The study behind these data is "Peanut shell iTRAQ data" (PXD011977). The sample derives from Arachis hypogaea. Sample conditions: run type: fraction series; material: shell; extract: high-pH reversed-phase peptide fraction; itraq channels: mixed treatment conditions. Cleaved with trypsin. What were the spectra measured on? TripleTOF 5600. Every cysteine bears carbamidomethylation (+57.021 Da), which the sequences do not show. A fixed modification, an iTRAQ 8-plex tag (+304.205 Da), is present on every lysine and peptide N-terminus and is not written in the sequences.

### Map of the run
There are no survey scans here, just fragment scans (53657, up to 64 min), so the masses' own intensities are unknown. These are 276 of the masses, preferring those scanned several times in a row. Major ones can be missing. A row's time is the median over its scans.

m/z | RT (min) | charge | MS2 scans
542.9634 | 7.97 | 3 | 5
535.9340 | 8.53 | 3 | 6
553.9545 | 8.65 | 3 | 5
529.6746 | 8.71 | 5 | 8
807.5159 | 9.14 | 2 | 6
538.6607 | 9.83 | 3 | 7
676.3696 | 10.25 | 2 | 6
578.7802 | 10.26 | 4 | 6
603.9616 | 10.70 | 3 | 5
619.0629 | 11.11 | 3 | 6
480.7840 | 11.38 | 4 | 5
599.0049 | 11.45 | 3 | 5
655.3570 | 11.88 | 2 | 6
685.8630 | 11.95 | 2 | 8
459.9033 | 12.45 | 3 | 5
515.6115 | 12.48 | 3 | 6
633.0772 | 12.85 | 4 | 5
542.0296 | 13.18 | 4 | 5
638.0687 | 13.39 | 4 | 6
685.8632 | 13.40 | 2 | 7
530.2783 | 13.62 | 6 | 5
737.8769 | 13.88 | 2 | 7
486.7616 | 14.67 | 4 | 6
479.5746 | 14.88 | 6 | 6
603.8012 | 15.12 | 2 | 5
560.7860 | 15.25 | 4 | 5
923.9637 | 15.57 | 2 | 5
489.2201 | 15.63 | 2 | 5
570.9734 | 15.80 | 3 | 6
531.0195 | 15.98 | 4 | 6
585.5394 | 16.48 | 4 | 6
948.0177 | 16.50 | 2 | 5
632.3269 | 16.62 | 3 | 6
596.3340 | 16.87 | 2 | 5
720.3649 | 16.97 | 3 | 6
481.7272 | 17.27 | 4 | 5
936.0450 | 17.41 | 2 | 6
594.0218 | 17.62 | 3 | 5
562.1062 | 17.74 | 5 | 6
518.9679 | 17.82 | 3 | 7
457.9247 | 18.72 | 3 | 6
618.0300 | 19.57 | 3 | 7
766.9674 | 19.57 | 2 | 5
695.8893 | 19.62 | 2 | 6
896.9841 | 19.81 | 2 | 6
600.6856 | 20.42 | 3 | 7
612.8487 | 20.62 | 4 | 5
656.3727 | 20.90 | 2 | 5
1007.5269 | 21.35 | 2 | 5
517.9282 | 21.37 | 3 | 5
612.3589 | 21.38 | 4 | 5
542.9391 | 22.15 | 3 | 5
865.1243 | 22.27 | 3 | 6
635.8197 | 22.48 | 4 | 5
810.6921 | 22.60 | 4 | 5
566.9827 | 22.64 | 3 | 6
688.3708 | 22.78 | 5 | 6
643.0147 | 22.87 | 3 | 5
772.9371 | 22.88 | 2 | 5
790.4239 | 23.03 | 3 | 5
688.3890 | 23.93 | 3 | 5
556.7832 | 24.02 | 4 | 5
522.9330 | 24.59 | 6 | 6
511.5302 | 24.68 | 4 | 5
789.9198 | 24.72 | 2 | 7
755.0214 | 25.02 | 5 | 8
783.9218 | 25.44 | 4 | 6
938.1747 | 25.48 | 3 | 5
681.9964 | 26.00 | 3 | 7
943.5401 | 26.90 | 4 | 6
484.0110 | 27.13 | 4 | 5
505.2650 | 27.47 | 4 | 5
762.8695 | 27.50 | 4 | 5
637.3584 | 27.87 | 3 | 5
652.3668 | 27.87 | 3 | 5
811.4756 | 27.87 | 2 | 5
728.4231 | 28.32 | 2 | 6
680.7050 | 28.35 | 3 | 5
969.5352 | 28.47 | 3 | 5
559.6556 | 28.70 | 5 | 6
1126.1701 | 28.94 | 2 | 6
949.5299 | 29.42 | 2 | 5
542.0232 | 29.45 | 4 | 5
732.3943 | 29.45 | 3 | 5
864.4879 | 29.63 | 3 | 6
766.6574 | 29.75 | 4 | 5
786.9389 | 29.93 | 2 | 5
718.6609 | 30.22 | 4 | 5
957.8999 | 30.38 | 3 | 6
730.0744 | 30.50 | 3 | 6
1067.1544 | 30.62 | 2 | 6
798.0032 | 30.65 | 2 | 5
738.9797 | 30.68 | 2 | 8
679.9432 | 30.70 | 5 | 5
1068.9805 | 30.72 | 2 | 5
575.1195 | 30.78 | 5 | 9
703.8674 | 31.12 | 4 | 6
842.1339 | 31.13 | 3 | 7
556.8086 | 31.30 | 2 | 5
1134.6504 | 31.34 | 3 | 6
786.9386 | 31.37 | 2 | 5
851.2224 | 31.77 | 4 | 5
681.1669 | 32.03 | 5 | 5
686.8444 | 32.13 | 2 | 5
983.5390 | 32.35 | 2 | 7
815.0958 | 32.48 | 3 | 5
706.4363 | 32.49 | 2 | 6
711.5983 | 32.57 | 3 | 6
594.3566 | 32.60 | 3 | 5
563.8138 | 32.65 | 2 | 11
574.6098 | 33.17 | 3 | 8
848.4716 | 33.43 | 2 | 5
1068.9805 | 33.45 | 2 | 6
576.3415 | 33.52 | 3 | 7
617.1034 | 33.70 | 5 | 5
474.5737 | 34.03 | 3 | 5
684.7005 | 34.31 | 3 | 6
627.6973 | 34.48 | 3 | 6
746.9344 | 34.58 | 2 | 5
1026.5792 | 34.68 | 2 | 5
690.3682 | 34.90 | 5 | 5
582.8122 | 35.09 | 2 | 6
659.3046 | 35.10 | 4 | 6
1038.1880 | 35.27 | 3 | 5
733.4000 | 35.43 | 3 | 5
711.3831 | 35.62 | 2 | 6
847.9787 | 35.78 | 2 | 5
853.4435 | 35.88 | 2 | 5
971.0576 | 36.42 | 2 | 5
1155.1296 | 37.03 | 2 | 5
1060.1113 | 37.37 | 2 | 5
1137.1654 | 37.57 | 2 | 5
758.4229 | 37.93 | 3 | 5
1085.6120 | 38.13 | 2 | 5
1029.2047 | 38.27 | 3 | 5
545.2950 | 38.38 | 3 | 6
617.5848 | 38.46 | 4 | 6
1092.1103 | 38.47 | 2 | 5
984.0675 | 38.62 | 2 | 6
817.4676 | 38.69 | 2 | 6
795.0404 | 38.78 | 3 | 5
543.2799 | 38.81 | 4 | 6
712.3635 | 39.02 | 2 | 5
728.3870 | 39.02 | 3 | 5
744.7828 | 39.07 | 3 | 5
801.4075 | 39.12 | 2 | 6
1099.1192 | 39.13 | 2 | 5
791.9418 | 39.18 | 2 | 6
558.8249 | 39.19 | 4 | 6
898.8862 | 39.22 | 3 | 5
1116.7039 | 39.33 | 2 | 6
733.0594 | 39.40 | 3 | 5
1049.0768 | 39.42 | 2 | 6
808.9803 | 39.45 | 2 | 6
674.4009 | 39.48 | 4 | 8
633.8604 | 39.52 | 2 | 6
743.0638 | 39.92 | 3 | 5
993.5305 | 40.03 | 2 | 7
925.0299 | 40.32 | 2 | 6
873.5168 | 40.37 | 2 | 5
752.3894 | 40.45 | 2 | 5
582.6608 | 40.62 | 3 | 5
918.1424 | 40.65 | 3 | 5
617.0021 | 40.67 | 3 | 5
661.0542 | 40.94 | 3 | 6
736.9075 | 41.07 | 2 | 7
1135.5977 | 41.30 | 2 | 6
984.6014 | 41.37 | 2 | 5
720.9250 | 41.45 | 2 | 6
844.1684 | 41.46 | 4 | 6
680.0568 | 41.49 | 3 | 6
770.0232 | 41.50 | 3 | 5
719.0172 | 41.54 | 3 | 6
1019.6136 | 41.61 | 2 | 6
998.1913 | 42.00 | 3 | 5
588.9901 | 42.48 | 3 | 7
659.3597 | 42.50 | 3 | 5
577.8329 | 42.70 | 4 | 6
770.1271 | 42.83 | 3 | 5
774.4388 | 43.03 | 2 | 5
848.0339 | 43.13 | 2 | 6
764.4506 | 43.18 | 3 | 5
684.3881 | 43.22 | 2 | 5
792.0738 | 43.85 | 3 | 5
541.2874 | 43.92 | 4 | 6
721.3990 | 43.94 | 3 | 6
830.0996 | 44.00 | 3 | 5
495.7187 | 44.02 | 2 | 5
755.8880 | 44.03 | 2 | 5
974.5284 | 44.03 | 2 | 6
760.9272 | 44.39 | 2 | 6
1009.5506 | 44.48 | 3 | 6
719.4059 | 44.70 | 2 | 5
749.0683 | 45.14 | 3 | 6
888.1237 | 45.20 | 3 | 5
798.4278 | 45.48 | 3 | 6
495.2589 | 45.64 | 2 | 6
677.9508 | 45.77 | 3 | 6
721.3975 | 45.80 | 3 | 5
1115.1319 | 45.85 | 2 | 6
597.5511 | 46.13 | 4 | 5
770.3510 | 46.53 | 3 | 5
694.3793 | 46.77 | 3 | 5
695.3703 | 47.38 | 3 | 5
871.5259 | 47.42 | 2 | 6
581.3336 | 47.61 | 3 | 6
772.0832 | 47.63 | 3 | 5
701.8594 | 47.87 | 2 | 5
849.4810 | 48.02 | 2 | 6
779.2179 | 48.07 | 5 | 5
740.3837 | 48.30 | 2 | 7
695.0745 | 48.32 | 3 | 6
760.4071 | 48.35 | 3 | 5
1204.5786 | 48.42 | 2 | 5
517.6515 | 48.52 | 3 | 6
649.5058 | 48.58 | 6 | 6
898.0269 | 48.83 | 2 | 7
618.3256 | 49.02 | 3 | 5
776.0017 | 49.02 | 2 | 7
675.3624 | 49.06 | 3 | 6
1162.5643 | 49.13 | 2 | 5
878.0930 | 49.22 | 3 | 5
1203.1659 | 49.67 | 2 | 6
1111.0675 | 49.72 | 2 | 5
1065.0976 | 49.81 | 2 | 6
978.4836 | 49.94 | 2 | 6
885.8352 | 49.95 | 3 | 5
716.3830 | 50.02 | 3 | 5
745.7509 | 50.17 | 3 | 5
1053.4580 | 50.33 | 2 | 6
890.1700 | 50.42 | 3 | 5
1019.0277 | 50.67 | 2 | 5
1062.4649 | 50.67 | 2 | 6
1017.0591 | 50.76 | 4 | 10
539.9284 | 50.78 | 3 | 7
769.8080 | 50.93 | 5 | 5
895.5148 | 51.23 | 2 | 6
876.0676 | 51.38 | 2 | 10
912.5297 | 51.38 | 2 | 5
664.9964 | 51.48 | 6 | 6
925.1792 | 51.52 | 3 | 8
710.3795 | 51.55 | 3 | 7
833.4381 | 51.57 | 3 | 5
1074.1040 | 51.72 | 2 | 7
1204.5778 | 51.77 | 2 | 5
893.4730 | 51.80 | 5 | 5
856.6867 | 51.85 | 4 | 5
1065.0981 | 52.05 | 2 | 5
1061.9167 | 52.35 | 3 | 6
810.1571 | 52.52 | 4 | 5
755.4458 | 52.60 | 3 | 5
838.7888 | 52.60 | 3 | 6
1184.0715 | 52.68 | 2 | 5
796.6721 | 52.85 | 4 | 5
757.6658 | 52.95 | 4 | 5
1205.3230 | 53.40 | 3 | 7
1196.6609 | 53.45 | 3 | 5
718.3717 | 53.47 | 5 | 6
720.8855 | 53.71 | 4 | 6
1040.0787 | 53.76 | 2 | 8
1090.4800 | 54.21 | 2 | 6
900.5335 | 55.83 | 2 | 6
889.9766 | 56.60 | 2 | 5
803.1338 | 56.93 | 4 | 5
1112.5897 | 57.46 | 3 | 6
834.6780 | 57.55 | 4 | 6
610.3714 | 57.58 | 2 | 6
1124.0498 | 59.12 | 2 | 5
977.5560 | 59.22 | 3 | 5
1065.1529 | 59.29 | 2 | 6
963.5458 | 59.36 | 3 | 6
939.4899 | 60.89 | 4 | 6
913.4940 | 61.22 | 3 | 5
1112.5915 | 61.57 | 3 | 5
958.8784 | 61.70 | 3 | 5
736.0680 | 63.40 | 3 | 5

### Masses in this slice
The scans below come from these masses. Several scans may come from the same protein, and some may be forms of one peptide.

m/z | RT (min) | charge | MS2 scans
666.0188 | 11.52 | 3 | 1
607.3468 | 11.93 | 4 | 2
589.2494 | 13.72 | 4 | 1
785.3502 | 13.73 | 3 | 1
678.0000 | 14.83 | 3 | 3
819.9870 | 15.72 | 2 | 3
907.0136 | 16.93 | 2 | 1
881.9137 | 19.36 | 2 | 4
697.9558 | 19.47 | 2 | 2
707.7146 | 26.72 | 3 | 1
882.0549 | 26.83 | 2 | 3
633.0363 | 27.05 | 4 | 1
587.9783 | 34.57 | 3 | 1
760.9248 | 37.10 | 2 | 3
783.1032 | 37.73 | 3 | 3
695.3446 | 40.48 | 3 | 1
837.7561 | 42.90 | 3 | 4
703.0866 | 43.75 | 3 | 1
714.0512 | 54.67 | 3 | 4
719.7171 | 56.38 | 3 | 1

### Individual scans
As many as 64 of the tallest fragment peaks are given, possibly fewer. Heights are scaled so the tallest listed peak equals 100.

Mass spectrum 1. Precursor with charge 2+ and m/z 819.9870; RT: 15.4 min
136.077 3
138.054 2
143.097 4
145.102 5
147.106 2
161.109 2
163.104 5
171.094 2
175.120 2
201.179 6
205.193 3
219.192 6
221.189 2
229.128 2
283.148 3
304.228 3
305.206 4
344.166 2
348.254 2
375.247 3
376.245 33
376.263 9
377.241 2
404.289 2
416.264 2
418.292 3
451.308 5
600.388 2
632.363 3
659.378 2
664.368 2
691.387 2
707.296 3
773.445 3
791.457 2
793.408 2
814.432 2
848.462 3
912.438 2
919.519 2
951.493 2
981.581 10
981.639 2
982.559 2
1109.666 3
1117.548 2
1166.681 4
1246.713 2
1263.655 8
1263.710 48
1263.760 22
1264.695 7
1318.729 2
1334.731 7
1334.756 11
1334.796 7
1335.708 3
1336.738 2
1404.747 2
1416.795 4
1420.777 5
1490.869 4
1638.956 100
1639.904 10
First choice: APGGAPANVAIAVAR
How sure: good, 90%
Source protein: fructokinase (Ahy_A08g039047, A0A445BV50)
Interpreted peaks: precursor = 1638.956, y14 = 1263.710, b1 = 376.245, y10 = 981.581, y13 = 1166.681, y14^2 = 632.363, y4 = 416.264, a1 = 348.254, y1 = 175.120, y2-NH3 = 229.128, y6 = 600.388, y14-NH3 = 1246.713

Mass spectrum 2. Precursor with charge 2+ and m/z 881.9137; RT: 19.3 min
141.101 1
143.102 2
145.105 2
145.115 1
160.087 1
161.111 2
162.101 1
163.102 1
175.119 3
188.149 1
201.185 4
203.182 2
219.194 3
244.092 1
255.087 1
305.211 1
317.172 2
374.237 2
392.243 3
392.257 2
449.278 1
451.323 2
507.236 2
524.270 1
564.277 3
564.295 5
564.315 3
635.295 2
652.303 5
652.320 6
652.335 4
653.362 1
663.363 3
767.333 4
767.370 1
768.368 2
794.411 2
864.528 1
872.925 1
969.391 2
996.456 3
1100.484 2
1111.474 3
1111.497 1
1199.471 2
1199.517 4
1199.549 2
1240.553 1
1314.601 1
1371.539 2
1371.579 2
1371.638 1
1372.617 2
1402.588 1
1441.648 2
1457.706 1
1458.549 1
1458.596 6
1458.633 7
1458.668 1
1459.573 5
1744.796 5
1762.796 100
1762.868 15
First choice: SGDVMSDDQYWR
How sure: firm, 99%
Source protein: C3H1-type domain-containing protein (Ahy_A01g001613, A0A445ENX2)
Interpreted peaks: precursor = 1762.796, y4 = 652.320, b3 = 564.295, y5 = 767.333, y9 = 1199.517, b4 = 663.363, b1 = 392.243, y1 = 175.119, b7 = 996.456, b5 = 794.411, y7 = 969.391, y3-NH3 = 507.236, y11 = 1371.579, y4-NH3 = 635.295, y3 = 524.270, b8 = 1111.497, cleaved tag = 305.211, b10 = 1402.588

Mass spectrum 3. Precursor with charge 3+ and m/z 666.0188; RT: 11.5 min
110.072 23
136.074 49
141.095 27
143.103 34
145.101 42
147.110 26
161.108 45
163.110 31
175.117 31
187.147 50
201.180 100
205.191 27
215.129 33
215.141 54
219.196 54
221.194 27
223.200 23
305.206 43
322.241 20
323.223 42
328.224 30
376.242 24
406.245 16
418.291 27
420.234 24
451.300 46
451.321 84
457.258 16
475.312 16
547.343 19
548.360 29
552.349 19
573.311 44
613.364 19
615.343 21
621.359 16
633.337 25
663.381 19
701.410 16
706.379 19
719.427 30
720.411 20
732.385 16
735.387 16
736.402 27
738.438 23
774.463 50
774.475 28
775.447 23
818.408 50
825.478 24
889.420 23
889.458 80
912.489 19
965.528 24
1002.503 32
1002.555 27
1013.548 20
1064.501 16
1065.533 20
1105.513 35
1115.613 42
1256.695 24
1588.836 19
First choice: IEATYTTSSGETK
How sure: firm, 99%
Source protein: 7-dehydrocholesterol reductase (Ahy_B04g068933, A0A444ZBB2)
Interpreted peaks: y1 = 451.321, imm. Y = 136.074, b4 = 719.427, b1 = 418.291, y5 = 825.478, b6-H2O = 965.528, y4 = 738.438, y4-H2O = 720.411, y7 = 1013.548, b2 = 547.343, y6 = 912.489, b4-H2O = 701.410

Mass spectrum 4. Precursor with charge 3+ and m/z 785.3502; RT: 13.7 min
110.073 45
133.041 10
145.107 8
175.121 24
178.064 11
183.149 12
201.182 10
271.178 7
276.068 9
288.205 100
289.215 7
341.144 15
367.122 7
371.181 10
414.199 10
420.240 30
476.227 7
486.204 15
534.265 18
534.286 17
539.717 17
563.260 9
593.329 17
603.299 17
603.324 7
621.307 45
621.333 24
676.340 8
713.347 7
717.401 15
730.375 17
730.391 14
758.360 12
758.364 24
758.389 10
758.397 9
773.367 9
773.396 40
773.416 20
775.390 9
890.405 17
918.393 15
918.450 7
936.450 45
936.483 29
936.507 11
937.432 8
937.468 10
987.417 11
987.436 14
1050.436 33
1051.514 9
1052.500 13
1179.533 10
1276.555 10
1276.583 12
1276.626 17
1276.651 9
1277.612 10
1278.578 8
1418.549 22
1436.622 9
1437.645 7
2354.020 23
First choice: DNSHCCPQDYPICDIR
How sure: firm, 99%
Source protein: Cysteine proteinase (Ahy_A07g034559, A0A445CC66)
Interpreted peaks: y2 = 288.205, y7 = 936.450, imm. H = 110.073, b3 = 621.307, y6 = 773.396, b1 = 420.240, b4 = 758.364, y1 = 175.121, precursor = 2354.020, b9 = 1418.549, a3 = 593.329, a5 = 890.405, b2 = 534.286, a4 = 730.375, b3-H2O = 603.299, b6^2 = 539.717, b5 = 918.393, int PQD = 341.144, y10 = 1276.583, y9 = 1179.533, imm. C(cam) = 133.041, b4-NH3^2 = 371.181, y11 = 1436.622, y4 = 563.260, y5 = 676.340, y2-NH3 = 271.178, y7-H2O = 918.450

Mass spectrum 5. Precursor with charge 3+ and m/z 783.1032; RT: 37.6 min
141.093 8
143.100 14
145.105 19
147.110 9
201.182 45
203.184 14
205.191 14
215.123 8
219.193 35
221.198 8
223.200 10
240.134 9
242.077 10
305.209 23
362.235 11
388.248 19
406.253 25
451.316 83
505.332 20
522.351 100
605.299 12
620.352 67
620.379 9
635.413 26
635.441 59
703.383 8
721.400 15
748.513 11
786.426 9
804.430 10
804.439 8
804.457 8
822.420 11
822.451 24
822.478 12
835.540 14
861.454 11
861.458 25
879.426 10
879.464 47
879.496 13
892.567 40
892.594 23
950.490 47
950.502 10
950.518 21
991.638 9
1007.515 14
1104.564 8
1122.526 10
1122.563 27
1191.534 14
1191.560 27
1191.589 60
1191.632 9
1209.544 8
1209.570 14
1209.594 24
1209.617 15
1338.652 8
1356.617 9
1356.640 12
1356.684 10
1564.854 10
First choice: TVDTTGAGDSFVGSLLAK
How sure: firm, 99%
Source protein: fructokinase (Ahy_A08g039047, A0A445BV50)
Interpreted peaks: y2 = 522.351, y1 = 451.316, b3 = 620.352, b10-H2O = 1191.589, y3 = 635.441, b6 = 879.464, y6 = 892.567, b9 = 1122.563, b6-H2O = 861.458, b1 = 406.253, b10 = 1209.594, b5 = 822.451, cleaved tag = 305.209, b7 = 950.518, b2 = 505.332, b4 = 721.400, y5 = 835.540, b8 = 1007.515, b11 = 1356.640, y4 = 748.513, y7 = 991.638, b5-H2O = 804.439, b4-H2O = 703.383, b9-H2O = 1104.564, b11-H2O = 1338.652

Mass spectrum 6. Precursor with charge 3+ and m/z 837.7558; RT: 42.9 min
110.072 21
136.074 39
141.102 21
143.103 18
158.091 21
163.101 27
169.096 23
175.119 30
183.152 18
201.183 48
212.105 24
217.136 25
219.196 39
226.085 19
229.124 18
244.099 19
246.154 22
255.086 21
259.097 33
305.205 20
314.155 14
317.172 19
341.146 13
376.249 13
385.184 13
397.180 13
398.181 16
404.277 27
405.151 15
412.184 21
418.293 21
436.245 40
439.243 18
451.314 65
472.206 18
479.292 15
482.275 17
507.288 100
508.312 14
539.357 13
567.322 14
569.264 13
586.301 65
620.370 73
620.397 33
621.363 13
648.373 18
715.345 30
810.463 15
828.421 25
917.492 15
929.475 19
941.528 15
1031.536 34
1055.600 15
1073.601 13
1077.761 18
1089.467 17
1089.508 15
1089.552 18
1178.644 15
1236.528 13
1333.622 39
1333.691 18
First choice: MAIPAENFPFCTIEPNEAR
How sure: firm, 99%
Source protein: Obg-like ATPase 1 (Ahy_B04g069871, A0A444ZDX5)
Interpreted peaks: b2 = 507.288, b3 = 620.370, y5 = 586.301, b1 = 436.245, y11 = 1333.622, b7 = 1031.536, y6 = 715.345, y1 = 175.119, y7 = 828.421, y2 = 246.154, int PAEN = 412.184, y1-NH3 = 158.091, y8 = 929.475, y4-NH3 = 472.206, a2 = 479.292, y9 = 1089.508, b6 = 917.492, y5-NH3 = 569.264, int EPN = 341.146

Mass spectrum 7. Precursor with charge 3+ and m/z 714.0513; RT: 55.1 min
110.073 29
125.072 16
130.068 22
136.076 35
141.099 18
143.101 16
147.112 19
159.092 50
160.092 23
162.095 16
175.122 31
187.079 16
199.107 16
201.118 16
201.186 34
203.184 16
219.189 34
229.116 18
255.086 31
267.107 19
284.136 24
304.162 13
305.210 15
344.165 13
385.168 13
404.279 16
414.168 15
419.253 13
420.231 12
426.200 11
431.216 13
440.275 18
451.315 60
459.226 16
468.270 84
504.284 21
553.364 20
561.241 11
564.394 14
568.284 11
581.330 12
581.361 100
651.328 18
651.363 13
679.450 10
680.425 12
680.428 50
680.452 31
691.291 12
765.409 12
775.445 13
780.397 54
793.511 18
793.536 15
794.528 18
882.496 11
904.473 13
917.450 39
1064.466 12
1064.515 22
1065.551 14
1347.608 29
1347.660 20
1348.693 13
First choice: YLVLPWFHEFTVER
How sure: firm, 99%
Source protein: tyrosine--tRNA ligase (Ahy_A02g005636, A0A445E7G1)
Interpreted peaks: b2 = 581.361, b1 = 468.270, y6 = 780.397, imm. W = 159.092, b3 = 680.428, y7 = 917.450, imm. Y = 136.076, y1 = 175.122, imm. H = 110.073, y8 = 1064.515, y4 = 504.284, y10 = 1347.660, a2 = 553.364, int HE = 267.107, a1 = 440.275, b4 = 793.511, y7^2 = 459.226, y2 = 304.162

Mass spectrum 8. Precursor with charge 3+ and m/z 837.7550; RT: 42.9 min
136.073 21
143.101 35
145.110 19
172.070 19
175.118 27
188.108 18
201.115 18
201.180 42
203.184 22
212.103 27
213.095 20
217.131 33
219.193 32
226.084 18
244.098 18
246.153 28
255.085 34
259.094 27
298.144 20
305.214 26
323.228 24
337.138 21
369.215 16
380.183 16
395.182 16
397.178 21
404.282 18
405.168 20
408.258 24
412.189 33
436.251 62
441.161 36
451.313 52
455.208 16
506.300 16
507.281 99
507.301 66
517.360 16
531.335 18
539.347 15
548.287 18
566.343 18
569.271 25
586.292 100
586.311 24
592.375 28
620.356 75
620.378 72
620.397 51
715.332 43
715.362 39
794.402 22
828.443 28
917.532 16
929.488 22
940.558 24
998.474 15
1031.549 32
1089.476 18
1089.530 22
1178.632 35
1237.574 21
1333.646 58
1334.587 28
Same precursor as scan 6 and at about the same time. Recurring here: that scan's b2, b3, b7, y1, y2, y5, y6 and y11.
First choice: MAIPAENFPFCTIEPNEAR
How sure: firm, 99%
Source protein: Obg-like ATPase 1 (Ahy_B04g069871, A0A444ZDX5)
Interpreted peaks: y5 = 586.292, b2 = 507.281, b3 = 620.378, b1 = 436.251, y11 = 1333.646, y6 = 715.332, b8 = 1178.632, b7 = 1031.549, y2 = 246.153, a3 = 592.375, y1 = 175.118, cleaved tag = 305.214, y5-NH3 = 569.271, a1 = 408.258

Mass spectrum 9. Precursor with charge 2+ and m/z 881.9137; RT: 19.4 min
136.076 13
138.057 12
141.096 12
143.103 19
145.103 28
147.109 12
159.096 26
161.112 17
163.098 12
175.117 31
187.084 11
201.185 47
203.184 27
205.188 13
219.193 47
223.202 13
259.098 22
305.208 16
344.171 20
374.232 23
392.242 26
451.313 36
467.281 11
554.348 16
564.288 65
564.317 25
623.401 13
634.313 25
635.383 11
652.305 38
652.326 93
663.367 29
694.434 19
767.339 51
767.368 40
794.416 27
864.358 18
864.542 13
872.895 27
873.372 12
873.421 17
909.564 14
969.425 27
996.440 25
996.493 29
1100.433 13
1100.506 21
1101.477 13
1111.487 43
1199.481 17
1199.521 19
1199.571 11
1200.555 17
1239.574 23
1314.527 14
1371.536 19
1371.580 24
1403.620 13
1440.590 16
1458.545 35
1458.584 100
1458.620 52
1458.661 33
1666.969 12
The same precursor as scan 2 and at about the same time. Recurring here: that scan's b4, b5, b8, y1, y4, y5, y9 and y11.
First choice: SGDVMSDDQYWR
How sure: firm, 99%
Source protein: C3H1-type domain-containing protein (Ahy_A01g001613, A0A445ENX2)
Interpreted peaks: y4 = 652.326, b3 = 564.288, y5 = 767.339, b8 = 1111.487, y1 = 175.117, b4 = 663.367, precursor-H2O^2 = 872.895, y7 = 969.425, b5 = 794.416, b1 = 392.242, y4-H2O = 634.313, y11 = 1371.580, y2-NH3 = 344.171, y9 = 1199.521, y6-H2O = 864.358, y10 = 1314.527, y8 = 1100.433, imm. Y = 136.076

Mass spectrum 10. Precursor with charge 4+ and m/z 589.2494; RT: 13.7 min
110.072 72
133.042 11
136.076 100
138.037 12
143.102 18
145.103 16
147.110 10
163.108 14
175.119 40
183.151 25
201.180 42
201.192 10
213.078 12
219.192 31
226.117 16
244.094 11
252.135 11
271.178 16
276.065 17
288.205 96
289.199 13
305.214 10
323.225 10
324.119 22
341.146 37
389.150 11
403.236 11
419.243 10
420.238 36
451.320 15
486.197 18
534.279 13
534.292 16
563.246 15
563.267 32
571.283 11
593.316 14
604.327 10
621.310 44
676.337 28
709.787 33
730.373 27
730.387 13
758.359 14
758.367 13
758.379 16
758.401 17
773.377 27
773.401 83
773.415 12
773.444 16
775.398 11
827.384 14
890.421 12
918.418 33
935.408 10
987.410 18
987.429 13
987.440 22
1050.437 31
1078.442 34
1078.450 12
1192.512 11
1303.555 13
Same neutral mass as scan 4, in a different charge state and at about the same time. Recurring here: that scan's b2, b3, b4, y1, y2, y4, y5 and y6.
First choice: DNSHCCPQDYPICDIR
How sure: firm, 99%
Source protein: Cysteine proteinase (Ahy_A07g034559, A0A445CC66)
Interpreted peaks: imm. Y = 136.076, y2 = 288.205, y6 = 773.401, imm. H = 110.072, b3 = 621.310, y1 = 175.119, int PQD = 341.146, b1 = 420.238, b6 = 1078.442, b5 = 918.418, b9^2 = 709.787, y4 = 563.267, y5 = 676.337, int CD = 276.065, y2-NH3 = 271.178, b4 = 758.379, a3 = 593.316, b2 = 534.279, a4 = 730.387, b8 = 1303.555, y3 = 403.236, imm. C(cam) = 133.042, int ICD = 389.150, int QD = 244.094, cleaved tag = 305.214

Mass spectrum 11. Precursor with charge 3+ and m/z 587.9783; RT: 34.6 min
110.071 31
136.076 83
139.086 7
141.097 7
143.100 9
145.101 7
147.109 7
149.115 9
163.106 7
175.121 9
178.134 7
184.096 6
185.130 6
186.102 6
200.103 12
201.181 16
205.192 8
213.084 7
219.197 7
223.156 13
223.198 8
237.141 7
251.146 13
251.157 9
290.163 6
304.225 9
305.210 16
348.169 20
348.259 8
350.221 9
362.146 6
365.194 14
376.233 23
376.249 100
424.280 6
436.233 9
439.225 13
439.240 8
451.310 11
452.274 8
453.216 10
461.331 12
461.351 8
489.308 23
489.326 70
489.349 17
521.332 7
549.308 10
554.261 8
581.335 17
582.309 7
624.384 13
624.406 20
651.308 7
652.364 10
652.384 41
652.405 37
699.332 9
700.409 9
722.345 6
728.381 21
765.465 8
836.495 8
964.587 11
First choice: FEFIAQAPN(deam)YTR
How sure: tentative, 55%
Close rivals: other, tentative, 45%
Source protein: PsbP C-terminal domain-containing protein (Ahy_A04g017221, A0A445DAB3), if the peptide is right
Interpreted peaks: imm. Y = 136.076, b3 = 728.381, cleaved tag = 305.210, y3 = 439.225, y1 = 175.121, a3 = 700.409, y4 = 554.261, b1 = 452.274, precursor-NH3^3 = 582.309, y5 = 651.308, y6 = 722.345, a1 = 424.280

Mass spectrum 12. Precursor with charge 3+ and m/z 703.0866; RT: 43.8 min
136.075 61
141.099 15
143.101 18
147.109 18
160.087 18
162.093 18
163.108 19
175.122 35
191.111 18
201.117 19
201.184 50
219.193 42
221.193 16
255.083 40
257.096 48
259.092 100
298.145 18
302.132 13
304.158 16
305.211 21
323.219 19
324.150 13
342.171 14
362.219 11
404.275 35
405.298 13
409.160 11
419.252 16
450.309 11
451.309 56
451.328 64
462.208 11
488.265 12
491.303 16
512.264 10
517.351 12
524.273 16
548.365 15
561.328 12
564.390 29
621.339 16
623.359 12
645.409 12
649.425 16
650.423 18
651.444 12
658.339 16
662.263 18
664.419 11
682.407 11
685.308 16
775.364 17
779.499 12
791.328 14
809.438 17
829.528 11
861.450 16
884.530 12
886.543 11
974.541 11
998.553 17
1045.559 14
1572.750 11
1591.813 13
First choice: VAEEQIALAVQSIK
How sure: tentative, 60%
Close rivals: other, tentative, 40%
Source protein: Uncharacterized protein (Ahy_A06g027758, A0A445CPR9), if the peptide is right
Interpreted peaks: y1 = 451.309, b1 = 404.275, y2 = 564.390, cleaved tag = 305.211, b5 = 861.450, b7 = 1045.559, y3 = 651.444, y4 = 779.499, b6 = 974.541

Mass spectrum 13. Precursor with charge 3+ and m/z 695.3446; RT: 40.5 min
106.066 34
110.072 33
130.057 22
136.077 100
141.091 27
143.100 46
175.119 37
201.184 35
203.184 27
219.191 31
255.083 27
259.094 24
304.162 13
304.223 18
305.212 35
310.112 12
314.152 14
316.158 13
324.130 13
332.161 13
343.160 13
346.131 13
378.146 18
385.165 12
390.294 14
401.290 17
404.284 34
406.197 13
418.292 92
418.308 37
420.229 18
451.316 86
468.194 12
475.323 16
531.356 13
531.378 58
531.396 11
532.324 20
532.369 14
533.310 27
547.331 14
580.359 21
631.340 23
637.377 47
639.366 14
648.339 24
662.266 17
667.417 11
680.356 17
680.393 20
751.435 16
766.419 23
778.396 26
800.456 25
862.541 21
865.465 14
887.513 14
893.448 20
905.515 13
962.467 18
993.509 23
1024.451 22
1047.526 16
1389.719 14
First choice: VEN(deam)QEGVMNFDDILR
How sure: tentative, 45%
Close rivals: other, tentative, 55%
Source protein: Pyruvate kinase (Ahy_A05g023588, A0A445D3V5), if the peptide is right
Interpreted peaks: y1 = 175.119, cleaved tag = 305.212, b1 = 404.284, y6 = 778.396, b3 = 648.339, y5 = 631.340, b6 = 962.467, y3 = 401.290

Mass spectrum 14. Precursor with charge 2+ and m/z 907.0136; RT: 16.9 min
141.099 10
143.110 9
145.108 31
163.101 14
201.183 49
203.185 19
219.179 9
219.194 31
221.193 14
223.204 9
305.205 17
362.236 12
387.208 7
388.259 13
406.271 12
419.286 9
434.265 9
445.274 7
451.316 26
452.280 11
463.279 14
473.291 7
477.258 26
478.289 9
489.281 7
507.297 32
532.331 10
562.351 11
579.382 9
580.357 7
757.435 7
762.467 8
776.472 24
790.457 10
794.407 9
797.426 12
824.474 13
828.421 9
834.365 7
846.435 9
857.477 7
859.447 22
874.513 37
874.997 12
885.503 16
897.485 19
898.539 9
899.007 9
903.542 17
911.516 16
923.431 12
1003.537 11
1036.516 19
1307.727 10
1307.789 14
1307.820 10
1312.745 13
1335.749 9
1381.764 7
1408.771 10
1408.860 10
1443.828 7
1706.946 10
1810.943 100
First choice: GDLGM(ox)EIPVEK with an M+1 precursor
How sure: firm, 99%
Source protein: Pyruvate kinase (Ahy_A05g023588, A0A445D3V5)
Interpreted peaks: y1 = 451.316, b2 = 477.258, y4 = 776.472, b6-CH4SO = 859.447, precursor-H2O^2 = 897.485, b7 = 1036.516, b6 = 923.431, b1 = 362.236, a3 = 562.351, y9 = 1335.749, b5 = 794.407, y2 = 580.357

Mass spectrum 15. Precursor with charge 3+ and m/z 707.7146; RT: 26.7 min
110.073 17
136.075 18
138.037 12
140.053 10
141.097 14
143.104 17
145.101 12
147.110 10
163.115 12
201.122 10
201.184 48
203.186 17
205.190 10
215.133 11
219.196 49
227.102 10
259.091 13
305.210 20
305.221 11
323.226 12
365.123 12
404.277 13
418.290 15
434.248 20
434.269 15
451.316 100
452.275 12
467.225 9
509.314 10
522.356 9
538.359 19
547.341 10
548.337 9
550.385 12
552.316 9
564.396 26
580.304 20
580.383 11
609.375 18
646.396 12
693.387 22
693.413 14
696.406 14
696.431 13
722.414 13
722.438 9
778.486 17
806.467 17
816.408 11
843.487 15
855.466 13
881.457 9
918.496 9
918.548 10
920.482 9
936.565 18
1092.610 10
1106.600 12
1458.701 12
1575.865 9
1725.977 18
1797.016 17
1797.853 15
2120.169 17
First choice: DDDDLSIRFMASK
How sure: speculative, 20%
Close rivals: LENM(ox)NGRQATYAK with an M+1 precursor, speculative, 5%; other, fair, 75%
The evidence is split between these peptides.
Source protein: hAT-like transposase RNase-H fold domain-containing protein (Ahy_A07g032859, A0A445C7M8), if the peptide is right
Interpreted peaks, assuming the first: y1 = 451.316, y2 = 538.359, y3 = 609.375, y4-H2O = 722.414

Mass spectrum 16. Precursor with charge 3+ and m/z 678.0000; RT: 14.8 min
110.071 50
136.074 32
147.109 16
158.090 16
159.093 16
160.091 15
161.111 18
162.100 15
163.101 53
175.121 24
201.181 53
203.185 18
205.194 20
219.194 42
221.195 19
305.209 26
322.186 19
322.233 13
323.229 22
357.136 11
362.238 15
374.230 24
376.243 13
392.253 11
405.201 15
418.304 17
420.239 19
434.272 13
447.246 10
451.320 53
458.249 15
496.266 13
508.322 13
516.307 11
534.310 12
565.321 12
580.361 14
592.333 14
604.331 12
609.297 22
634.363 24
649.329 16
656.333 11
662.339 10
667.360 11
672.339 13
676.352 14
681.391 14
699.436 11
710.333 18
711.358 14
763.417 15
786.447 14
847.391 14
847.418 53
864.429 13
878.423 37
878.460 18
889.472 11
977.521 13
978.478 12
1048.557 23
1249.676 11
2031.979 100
First choice: SLEEDVAHHTTGEFR
How sure: firm, 99%
Source protein: Annexin (Ahy_A07g035392, A0A445CDT0)
Interpreted peaks: y7 = 847.418, imm. H = 110.071, b3 = 634.363, y1 = 175.121, b7 = 1048.557, y5 = 609.297, y2 = 322.186, b5 = 878.460, y6 = 710.333, y1-NH3 = 158.090, b4 = 763.417, b6 = 977.521, precursor-NH3^3 = 672.339, b1 = 392.253

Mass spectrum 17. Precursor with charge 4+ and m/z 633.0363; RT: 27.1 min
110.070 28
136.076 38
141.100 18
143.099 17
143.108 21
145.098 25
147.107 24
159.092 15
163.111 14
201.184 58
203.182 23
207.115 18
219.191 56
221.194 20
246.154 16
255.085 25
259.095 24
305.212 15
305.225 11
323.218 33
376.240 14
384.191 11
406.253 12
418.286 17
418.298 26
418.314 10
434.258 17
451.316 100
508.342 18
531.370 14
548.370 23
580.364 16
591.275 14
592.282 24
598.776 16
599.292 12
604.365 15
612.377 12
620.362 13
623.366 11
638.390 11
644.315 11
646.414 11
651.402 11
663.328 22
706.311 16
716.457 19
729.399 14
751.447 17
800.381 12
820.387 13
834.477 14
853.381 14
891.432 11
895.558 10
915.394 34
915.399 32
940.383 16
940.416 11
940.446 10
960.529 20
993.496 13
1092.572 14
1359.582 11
First choice: GDDAHDPTTYLVSFDESEAR
How sure: good, 90%
Source protein: Uncharacterized protein (Ahy_B08g094431, A0A444Y8V3)
Interpreted peaks: imm. Y = 136.076, b6 = 915.399, imm. H = 110.070, b3 = 592.282, b4 = 663.328, y2 = 246.154, b9-H2O^2 = 598.776, y6 = 706.311, cleaved tag = 305.212, y5 = 591.275, y7 = 853.381, b5 = 800.381, y8 = 940.416

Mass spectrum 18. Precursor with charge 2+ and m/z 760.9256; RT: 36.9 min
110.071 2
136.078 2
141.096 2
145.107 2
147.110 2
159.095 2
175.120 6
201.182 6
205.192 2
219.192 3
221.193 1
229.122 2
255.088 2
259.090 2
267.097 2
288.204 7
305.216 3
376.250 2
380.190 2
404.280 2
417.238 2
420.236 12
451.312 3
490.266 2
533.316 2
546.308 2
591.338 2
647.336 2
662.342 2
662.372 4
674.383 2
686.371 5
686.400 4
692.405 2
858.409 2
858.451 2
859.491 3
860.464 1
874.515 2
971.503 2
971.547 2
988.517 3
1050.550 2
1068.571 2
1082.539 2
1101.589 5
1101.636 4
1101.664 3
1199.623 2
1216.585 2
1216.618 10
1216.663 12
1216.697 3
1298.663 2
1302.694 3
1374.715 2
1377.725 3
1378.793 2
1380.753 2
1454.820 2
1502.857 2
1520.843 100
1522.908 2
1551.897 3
First choice: DLEVITEELR
How sure: firm, 99%
Source protein: Obg-like ATPase 1 (Ahy_B04g069871, A0A444ZDX5)
Interpreted peaks: precursor = 1520.843, b1 = 420.236, y2 = 288.204, y1 = 175.120, b3 = 662.372, y9 = 1101.636, y7 = 859.491, y8 = 988.517, y5 = 647.336, y3 = 417.238, b5 = 874.515, b2 = 533.316, y8-NH3 = 971.503

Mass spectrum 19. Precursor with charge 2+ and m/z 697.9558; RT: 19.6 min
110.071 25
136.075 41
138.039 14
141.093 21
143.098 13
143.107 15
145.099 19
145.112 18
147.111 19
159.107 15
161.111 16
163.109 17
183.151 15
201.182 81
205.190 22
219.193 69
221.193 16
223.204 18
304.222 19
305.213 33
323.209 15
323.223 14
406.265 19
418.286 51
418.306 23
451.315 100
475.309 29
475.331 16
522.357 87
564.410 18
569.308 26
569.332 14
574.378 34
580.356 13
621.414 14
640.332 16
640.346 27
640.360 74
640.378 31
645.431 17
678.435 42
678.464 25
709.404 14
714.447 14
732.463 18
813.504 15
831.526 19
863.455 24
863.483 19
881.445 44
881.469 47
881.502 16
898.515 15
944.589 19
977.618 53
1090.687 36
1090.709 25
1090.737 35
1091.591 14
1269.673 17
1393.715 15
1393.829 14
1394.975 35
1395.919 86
First choice: IGVASVIK
How sure: good, 85%
Close rivals: other, speculative, 15%
Source protein: Pyruvate kinase (Ahy_A05g023588, A0A445D3V5)
Interpreted peaks: y1 = 451.315, y7 = 977.618, b1 = 418.286, b3 = 574.378, b2 = 475.309, b6 = 831.526, b7 = 944.589, b5 = 732.463, y2 = 564.410, b4 = 645.431, b6-H2O = 813.504, b5-H2O = 714.447

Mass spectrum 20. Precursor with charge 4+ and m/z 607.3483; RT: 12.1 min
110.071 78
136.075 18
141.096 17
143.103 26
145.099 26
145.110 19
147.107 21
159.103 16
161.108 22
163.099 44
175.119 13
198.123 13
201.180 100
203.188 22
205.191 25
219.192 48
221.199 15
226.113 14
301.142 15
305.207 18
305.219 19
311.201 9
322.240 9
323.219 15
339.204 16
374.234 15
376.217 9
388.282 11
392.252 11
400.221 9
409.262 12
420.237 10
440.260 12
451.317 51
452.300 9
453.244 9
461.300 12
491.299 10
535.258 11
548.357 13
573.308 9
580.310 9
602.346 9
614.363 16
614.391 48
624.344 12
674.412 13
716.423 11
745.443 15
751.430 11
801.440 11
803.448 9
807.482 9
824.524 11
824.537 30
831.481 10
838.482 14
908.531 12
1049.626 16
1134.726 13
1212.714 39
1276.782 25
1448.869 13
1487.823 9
First choice: SKPQINATLNHYK
How sure: firm, 99%
Source protein: Annexin (Ahy_A07g035392, A0A445CDT0)
Interpreted peaks: imm. H = 110.071, y1 = 451.317, y2 = 614.391, b2 = 824.537, b6 = 1276.782, imm. Y = 136.075, int PQI = 339.204, b8 = 1448.869, b7^2 = 674.412, b3^2 = 461.300, y8-NH3^2 = 624.344, b8-NH3^2 = 716.423, y3 = 751.430, b1 = 392.252, b3-H2O^2 = 452.300, int INAT = 400.221, int PQIN = 453.244, y3^2 = 376.217, y10-H2O = 1487.823

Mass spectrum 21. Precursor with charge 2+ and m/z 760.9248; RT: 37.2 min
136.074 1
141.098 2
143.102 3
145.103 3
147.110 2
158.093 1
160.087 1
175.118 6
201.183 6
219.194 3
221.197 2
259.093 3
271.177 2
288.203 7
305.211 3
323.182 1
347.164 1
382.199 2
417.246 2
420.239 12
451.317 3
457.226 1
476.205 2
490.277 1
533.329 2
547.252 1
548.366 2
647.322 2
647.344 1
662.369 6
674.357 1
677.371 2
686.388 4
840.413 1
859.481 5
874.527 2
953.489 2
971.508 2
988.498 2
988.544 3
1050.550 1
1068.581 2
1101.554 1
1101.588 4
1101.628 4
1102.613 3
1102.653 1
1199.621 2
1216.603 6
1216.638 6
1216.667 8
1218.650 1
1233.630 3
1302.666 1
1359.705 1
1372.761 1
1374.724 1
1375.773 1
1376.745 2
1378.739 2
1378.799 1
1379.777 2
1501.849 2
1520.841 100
Same precursor as scan 18 and at about the same time. The peaks in common include that scan's b3, b5, y1, y2, y3, y5, y7 and y9.
First choice: DLEVITEELR
How sure: firm, 99%
Source protein: Obg-like ATPase 1 (Ahy_B04g069871, A0A444ZDX5)
Interpreted peaks: b1 = 420.239, y2 = 288.203, y1 = 175.118, b3 = 662.369, y7 = 859.481, y9 = 1101.628, y8 = 988.544, b8 = 1233.630, cleaved tag = 305.211, y8-NH3 = 971.508, y3 = 417.246, b2 = 533.329, b5 = 874.527, y2-NH3 = 271.177, y1-NH3 = 158.093, y5 = 647.344

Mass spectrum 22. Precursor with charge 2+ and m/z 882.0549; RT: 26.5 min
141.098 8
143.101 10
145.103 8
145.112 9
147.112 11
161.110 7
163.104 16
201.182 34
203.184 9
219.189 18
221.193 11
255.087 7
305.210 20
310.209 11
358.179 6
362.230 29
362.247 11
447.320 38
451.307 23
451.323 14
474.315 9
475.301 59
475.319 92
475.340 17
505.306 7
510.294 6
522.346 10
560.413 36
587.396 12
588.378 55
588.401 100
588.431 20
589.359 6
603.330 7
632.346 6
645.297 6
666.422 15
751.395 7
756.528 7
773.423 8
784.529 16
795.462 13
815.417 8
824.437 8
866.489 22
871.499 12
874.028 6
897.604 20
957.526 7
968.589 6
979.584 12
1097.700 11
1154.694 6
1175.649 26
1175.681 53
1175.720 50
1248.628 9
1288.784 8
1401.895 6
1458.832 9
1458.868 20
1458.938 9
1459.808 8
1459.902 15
First choice: GLIPVLAEGSAK
How sure: firm, 99%
Source protein: Pyruvate kinase (Ahy_A05g023588, A0A445D3V5)
Interpreted peaks: b3 = 588.401, b2 = 475.319, y9 = 1175.681, a2 = 447.320, a3 = 560.413, b1 = 362.230, y6 = 866.489, b6 = 897.604, b5 = 784.529, y1 = 451.323, y5 = 795.462, y7 = 979.584, b8 = 1097.700, y2 = 522.346, y10 = 1288.784, a5 = 756.528, b9 = 1154.694, int PVLAE = 510.294

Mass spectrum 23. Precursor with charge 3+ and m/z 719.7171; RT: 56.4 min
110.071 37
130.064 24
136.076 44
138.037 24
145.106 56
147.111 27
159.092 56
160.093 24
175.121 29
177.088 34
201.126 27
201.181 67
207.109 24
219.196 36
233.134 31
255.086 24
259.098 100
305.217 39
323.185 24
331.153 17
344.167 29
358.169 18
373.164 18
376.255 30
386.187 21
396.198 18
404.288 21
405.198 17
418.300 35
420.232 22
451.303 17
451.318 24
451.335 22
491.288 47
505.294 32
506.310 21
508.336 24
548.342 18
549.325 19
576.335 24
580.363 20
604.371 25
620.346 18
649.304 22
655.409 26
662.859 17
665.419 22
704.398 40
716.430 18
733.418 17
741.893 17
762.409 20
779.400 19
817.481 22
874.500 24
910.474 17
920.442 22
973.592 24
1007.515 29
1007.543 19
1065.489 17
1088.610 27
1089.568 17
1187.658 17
First choice: AEAQIGVDVHSALNSALTG
How sure: firm, 99%
Source protein: ATP synthase subunit delta', mitochondrial (DS421_19g648370, A0A6B9V7J1)
Interpreted peaks: b4 = 704.398, cleaved tag = 305.217, imm. H = 110.071, y2 = 177.088, b2 = 505.294, b1 = 376.255, b8 = 1088.610, b3 = 576.335, b6 = 874.500, b5 = 817.481, a3 = 548.342, b10^2 = 662.859, b12^2 = 741.893, b9 = 1187.658

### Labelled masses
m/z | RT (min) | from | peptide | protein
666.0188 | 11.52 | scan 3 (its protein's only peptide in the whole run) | IEATYTTSSGETK | 7-dehydrocholesterol reductase (A0A444ZBB2) (rests on one peptide)
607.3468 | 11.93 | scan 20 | SKPQINATLNHYK | Annexin (A0A445CDT0)
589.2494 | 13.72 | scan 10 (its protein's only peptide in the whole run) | DNSHCCPQDYPICDIR | Cysteine proteinase (A0A445CC66) (rests on one peptide)
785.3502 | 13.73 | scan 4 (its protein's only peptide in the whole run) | DNSHCCPQDYPICDIR | Cysteine proteinase (A0A445CC66) (rests on one peptide)
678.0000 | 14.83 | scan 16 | SLEEDVAHHTTGEFR | Annexin (A0A445CDT0)
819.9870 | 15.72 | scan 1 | APGGAPANVAIAVAR | fructokinase (A0A445BV50)
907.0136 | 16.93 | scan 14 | GDLGM(ox)EIPVEK with an M+1 precursor | Pyruvate kinase (A0A445D3V5)
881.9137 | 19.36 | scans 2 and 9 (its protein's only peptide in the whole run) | SGDVMSDDQYWR | C3H1-type domain-containing protein (A0A445ENX2) (rests on one peptide)
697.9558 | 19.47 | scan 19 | IGVASVIK | Pyruvate kinase (A0A445D3V5)
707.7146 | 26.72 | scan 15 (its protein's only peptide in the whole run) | DDDDLSIRFMASK (only a guess) | hAT-like transposase RNase-H fold domain-containing protein (A0A445C7M8), if the peptide is right (rests on one peptide)
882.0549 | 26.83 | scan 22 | GLIPVLAEGSAK | Pyruvate kinase (A0A445D3V5)
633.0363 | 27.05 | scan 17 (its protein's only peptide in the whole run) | GDDAHDPTTYLVSFDESEAR | Uncharacterized protein (A0A444Y8V3) (rests on one peptide)
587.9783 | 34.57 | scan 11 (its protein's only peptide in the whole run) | FEFIAQAPN(deam)YTR (uncertain) | PsbP C-terminal domain-containing protein (A0A445DAB3), if the peptide is right (rests on one peptide)
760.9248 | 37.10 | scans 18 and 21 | DLEVITEELR | Obg-like ATPase 1 (A0A444ZDX5)
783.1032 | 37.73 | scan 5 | TVDTTGAGDSFVGSLLAK | fructokinase (A0A445BV50)
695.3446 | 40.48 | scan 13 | VEN(deam)QEGVMNFDDILR (only a guess) | Pyruvate kinase (A0A445D3V5), if the peptide is right
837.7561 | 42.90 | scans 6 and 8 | MAIPAENFPFCTIEPNEAR | Obg-like ATPase 1 (A0A444ZDX5)
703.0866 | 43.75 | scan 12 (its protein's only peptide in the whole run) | VAEEQIALAVQSIK (uncertain) | Uncharacterized protein (A0A445CPR9), if the peptide is right (rests on one peptide)
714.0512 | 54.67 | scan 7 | YLVLPWFHEFTVER | tyrosine--tRNA ligase (A0A445E7G1)
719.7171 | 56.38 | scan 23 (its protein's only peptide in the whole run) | AEAQIGVDVHSALNSALTG | ATP synthase subunit delta', mitochondrial (A0A6B9V7J1) (rests on one peptide)

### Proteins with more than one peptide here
- Scans 1 and 5: 2 peptides of fructokinase (Ahy_A08g039047, A0A445BV50). These scans cover residues 43-57 and 262-279 of its 330 residues.
- Scans 6, 8, 18 and 21: 2 peptides of Obg-like ATPase 1 (Ahy_B04g069871, A0A444ZDX5). These scans cover residues 47-65 and 146-155 of its 394 residues.
- Scans 14, 19 and 22: 3 peptides of Pyruvate kinase (Ahy_A05g023588, A0A445D3V5). These scans cover residues 265-275, 451-462 and 498-505 of its 510 residues. Scan 13 may belong here too.
- Scans 16 and 20: 2 peptides of Annexin (Ahy_A07g035392, A0A445CDT0). These scans cover residues 132-146 and 251-263 of its 370 residues.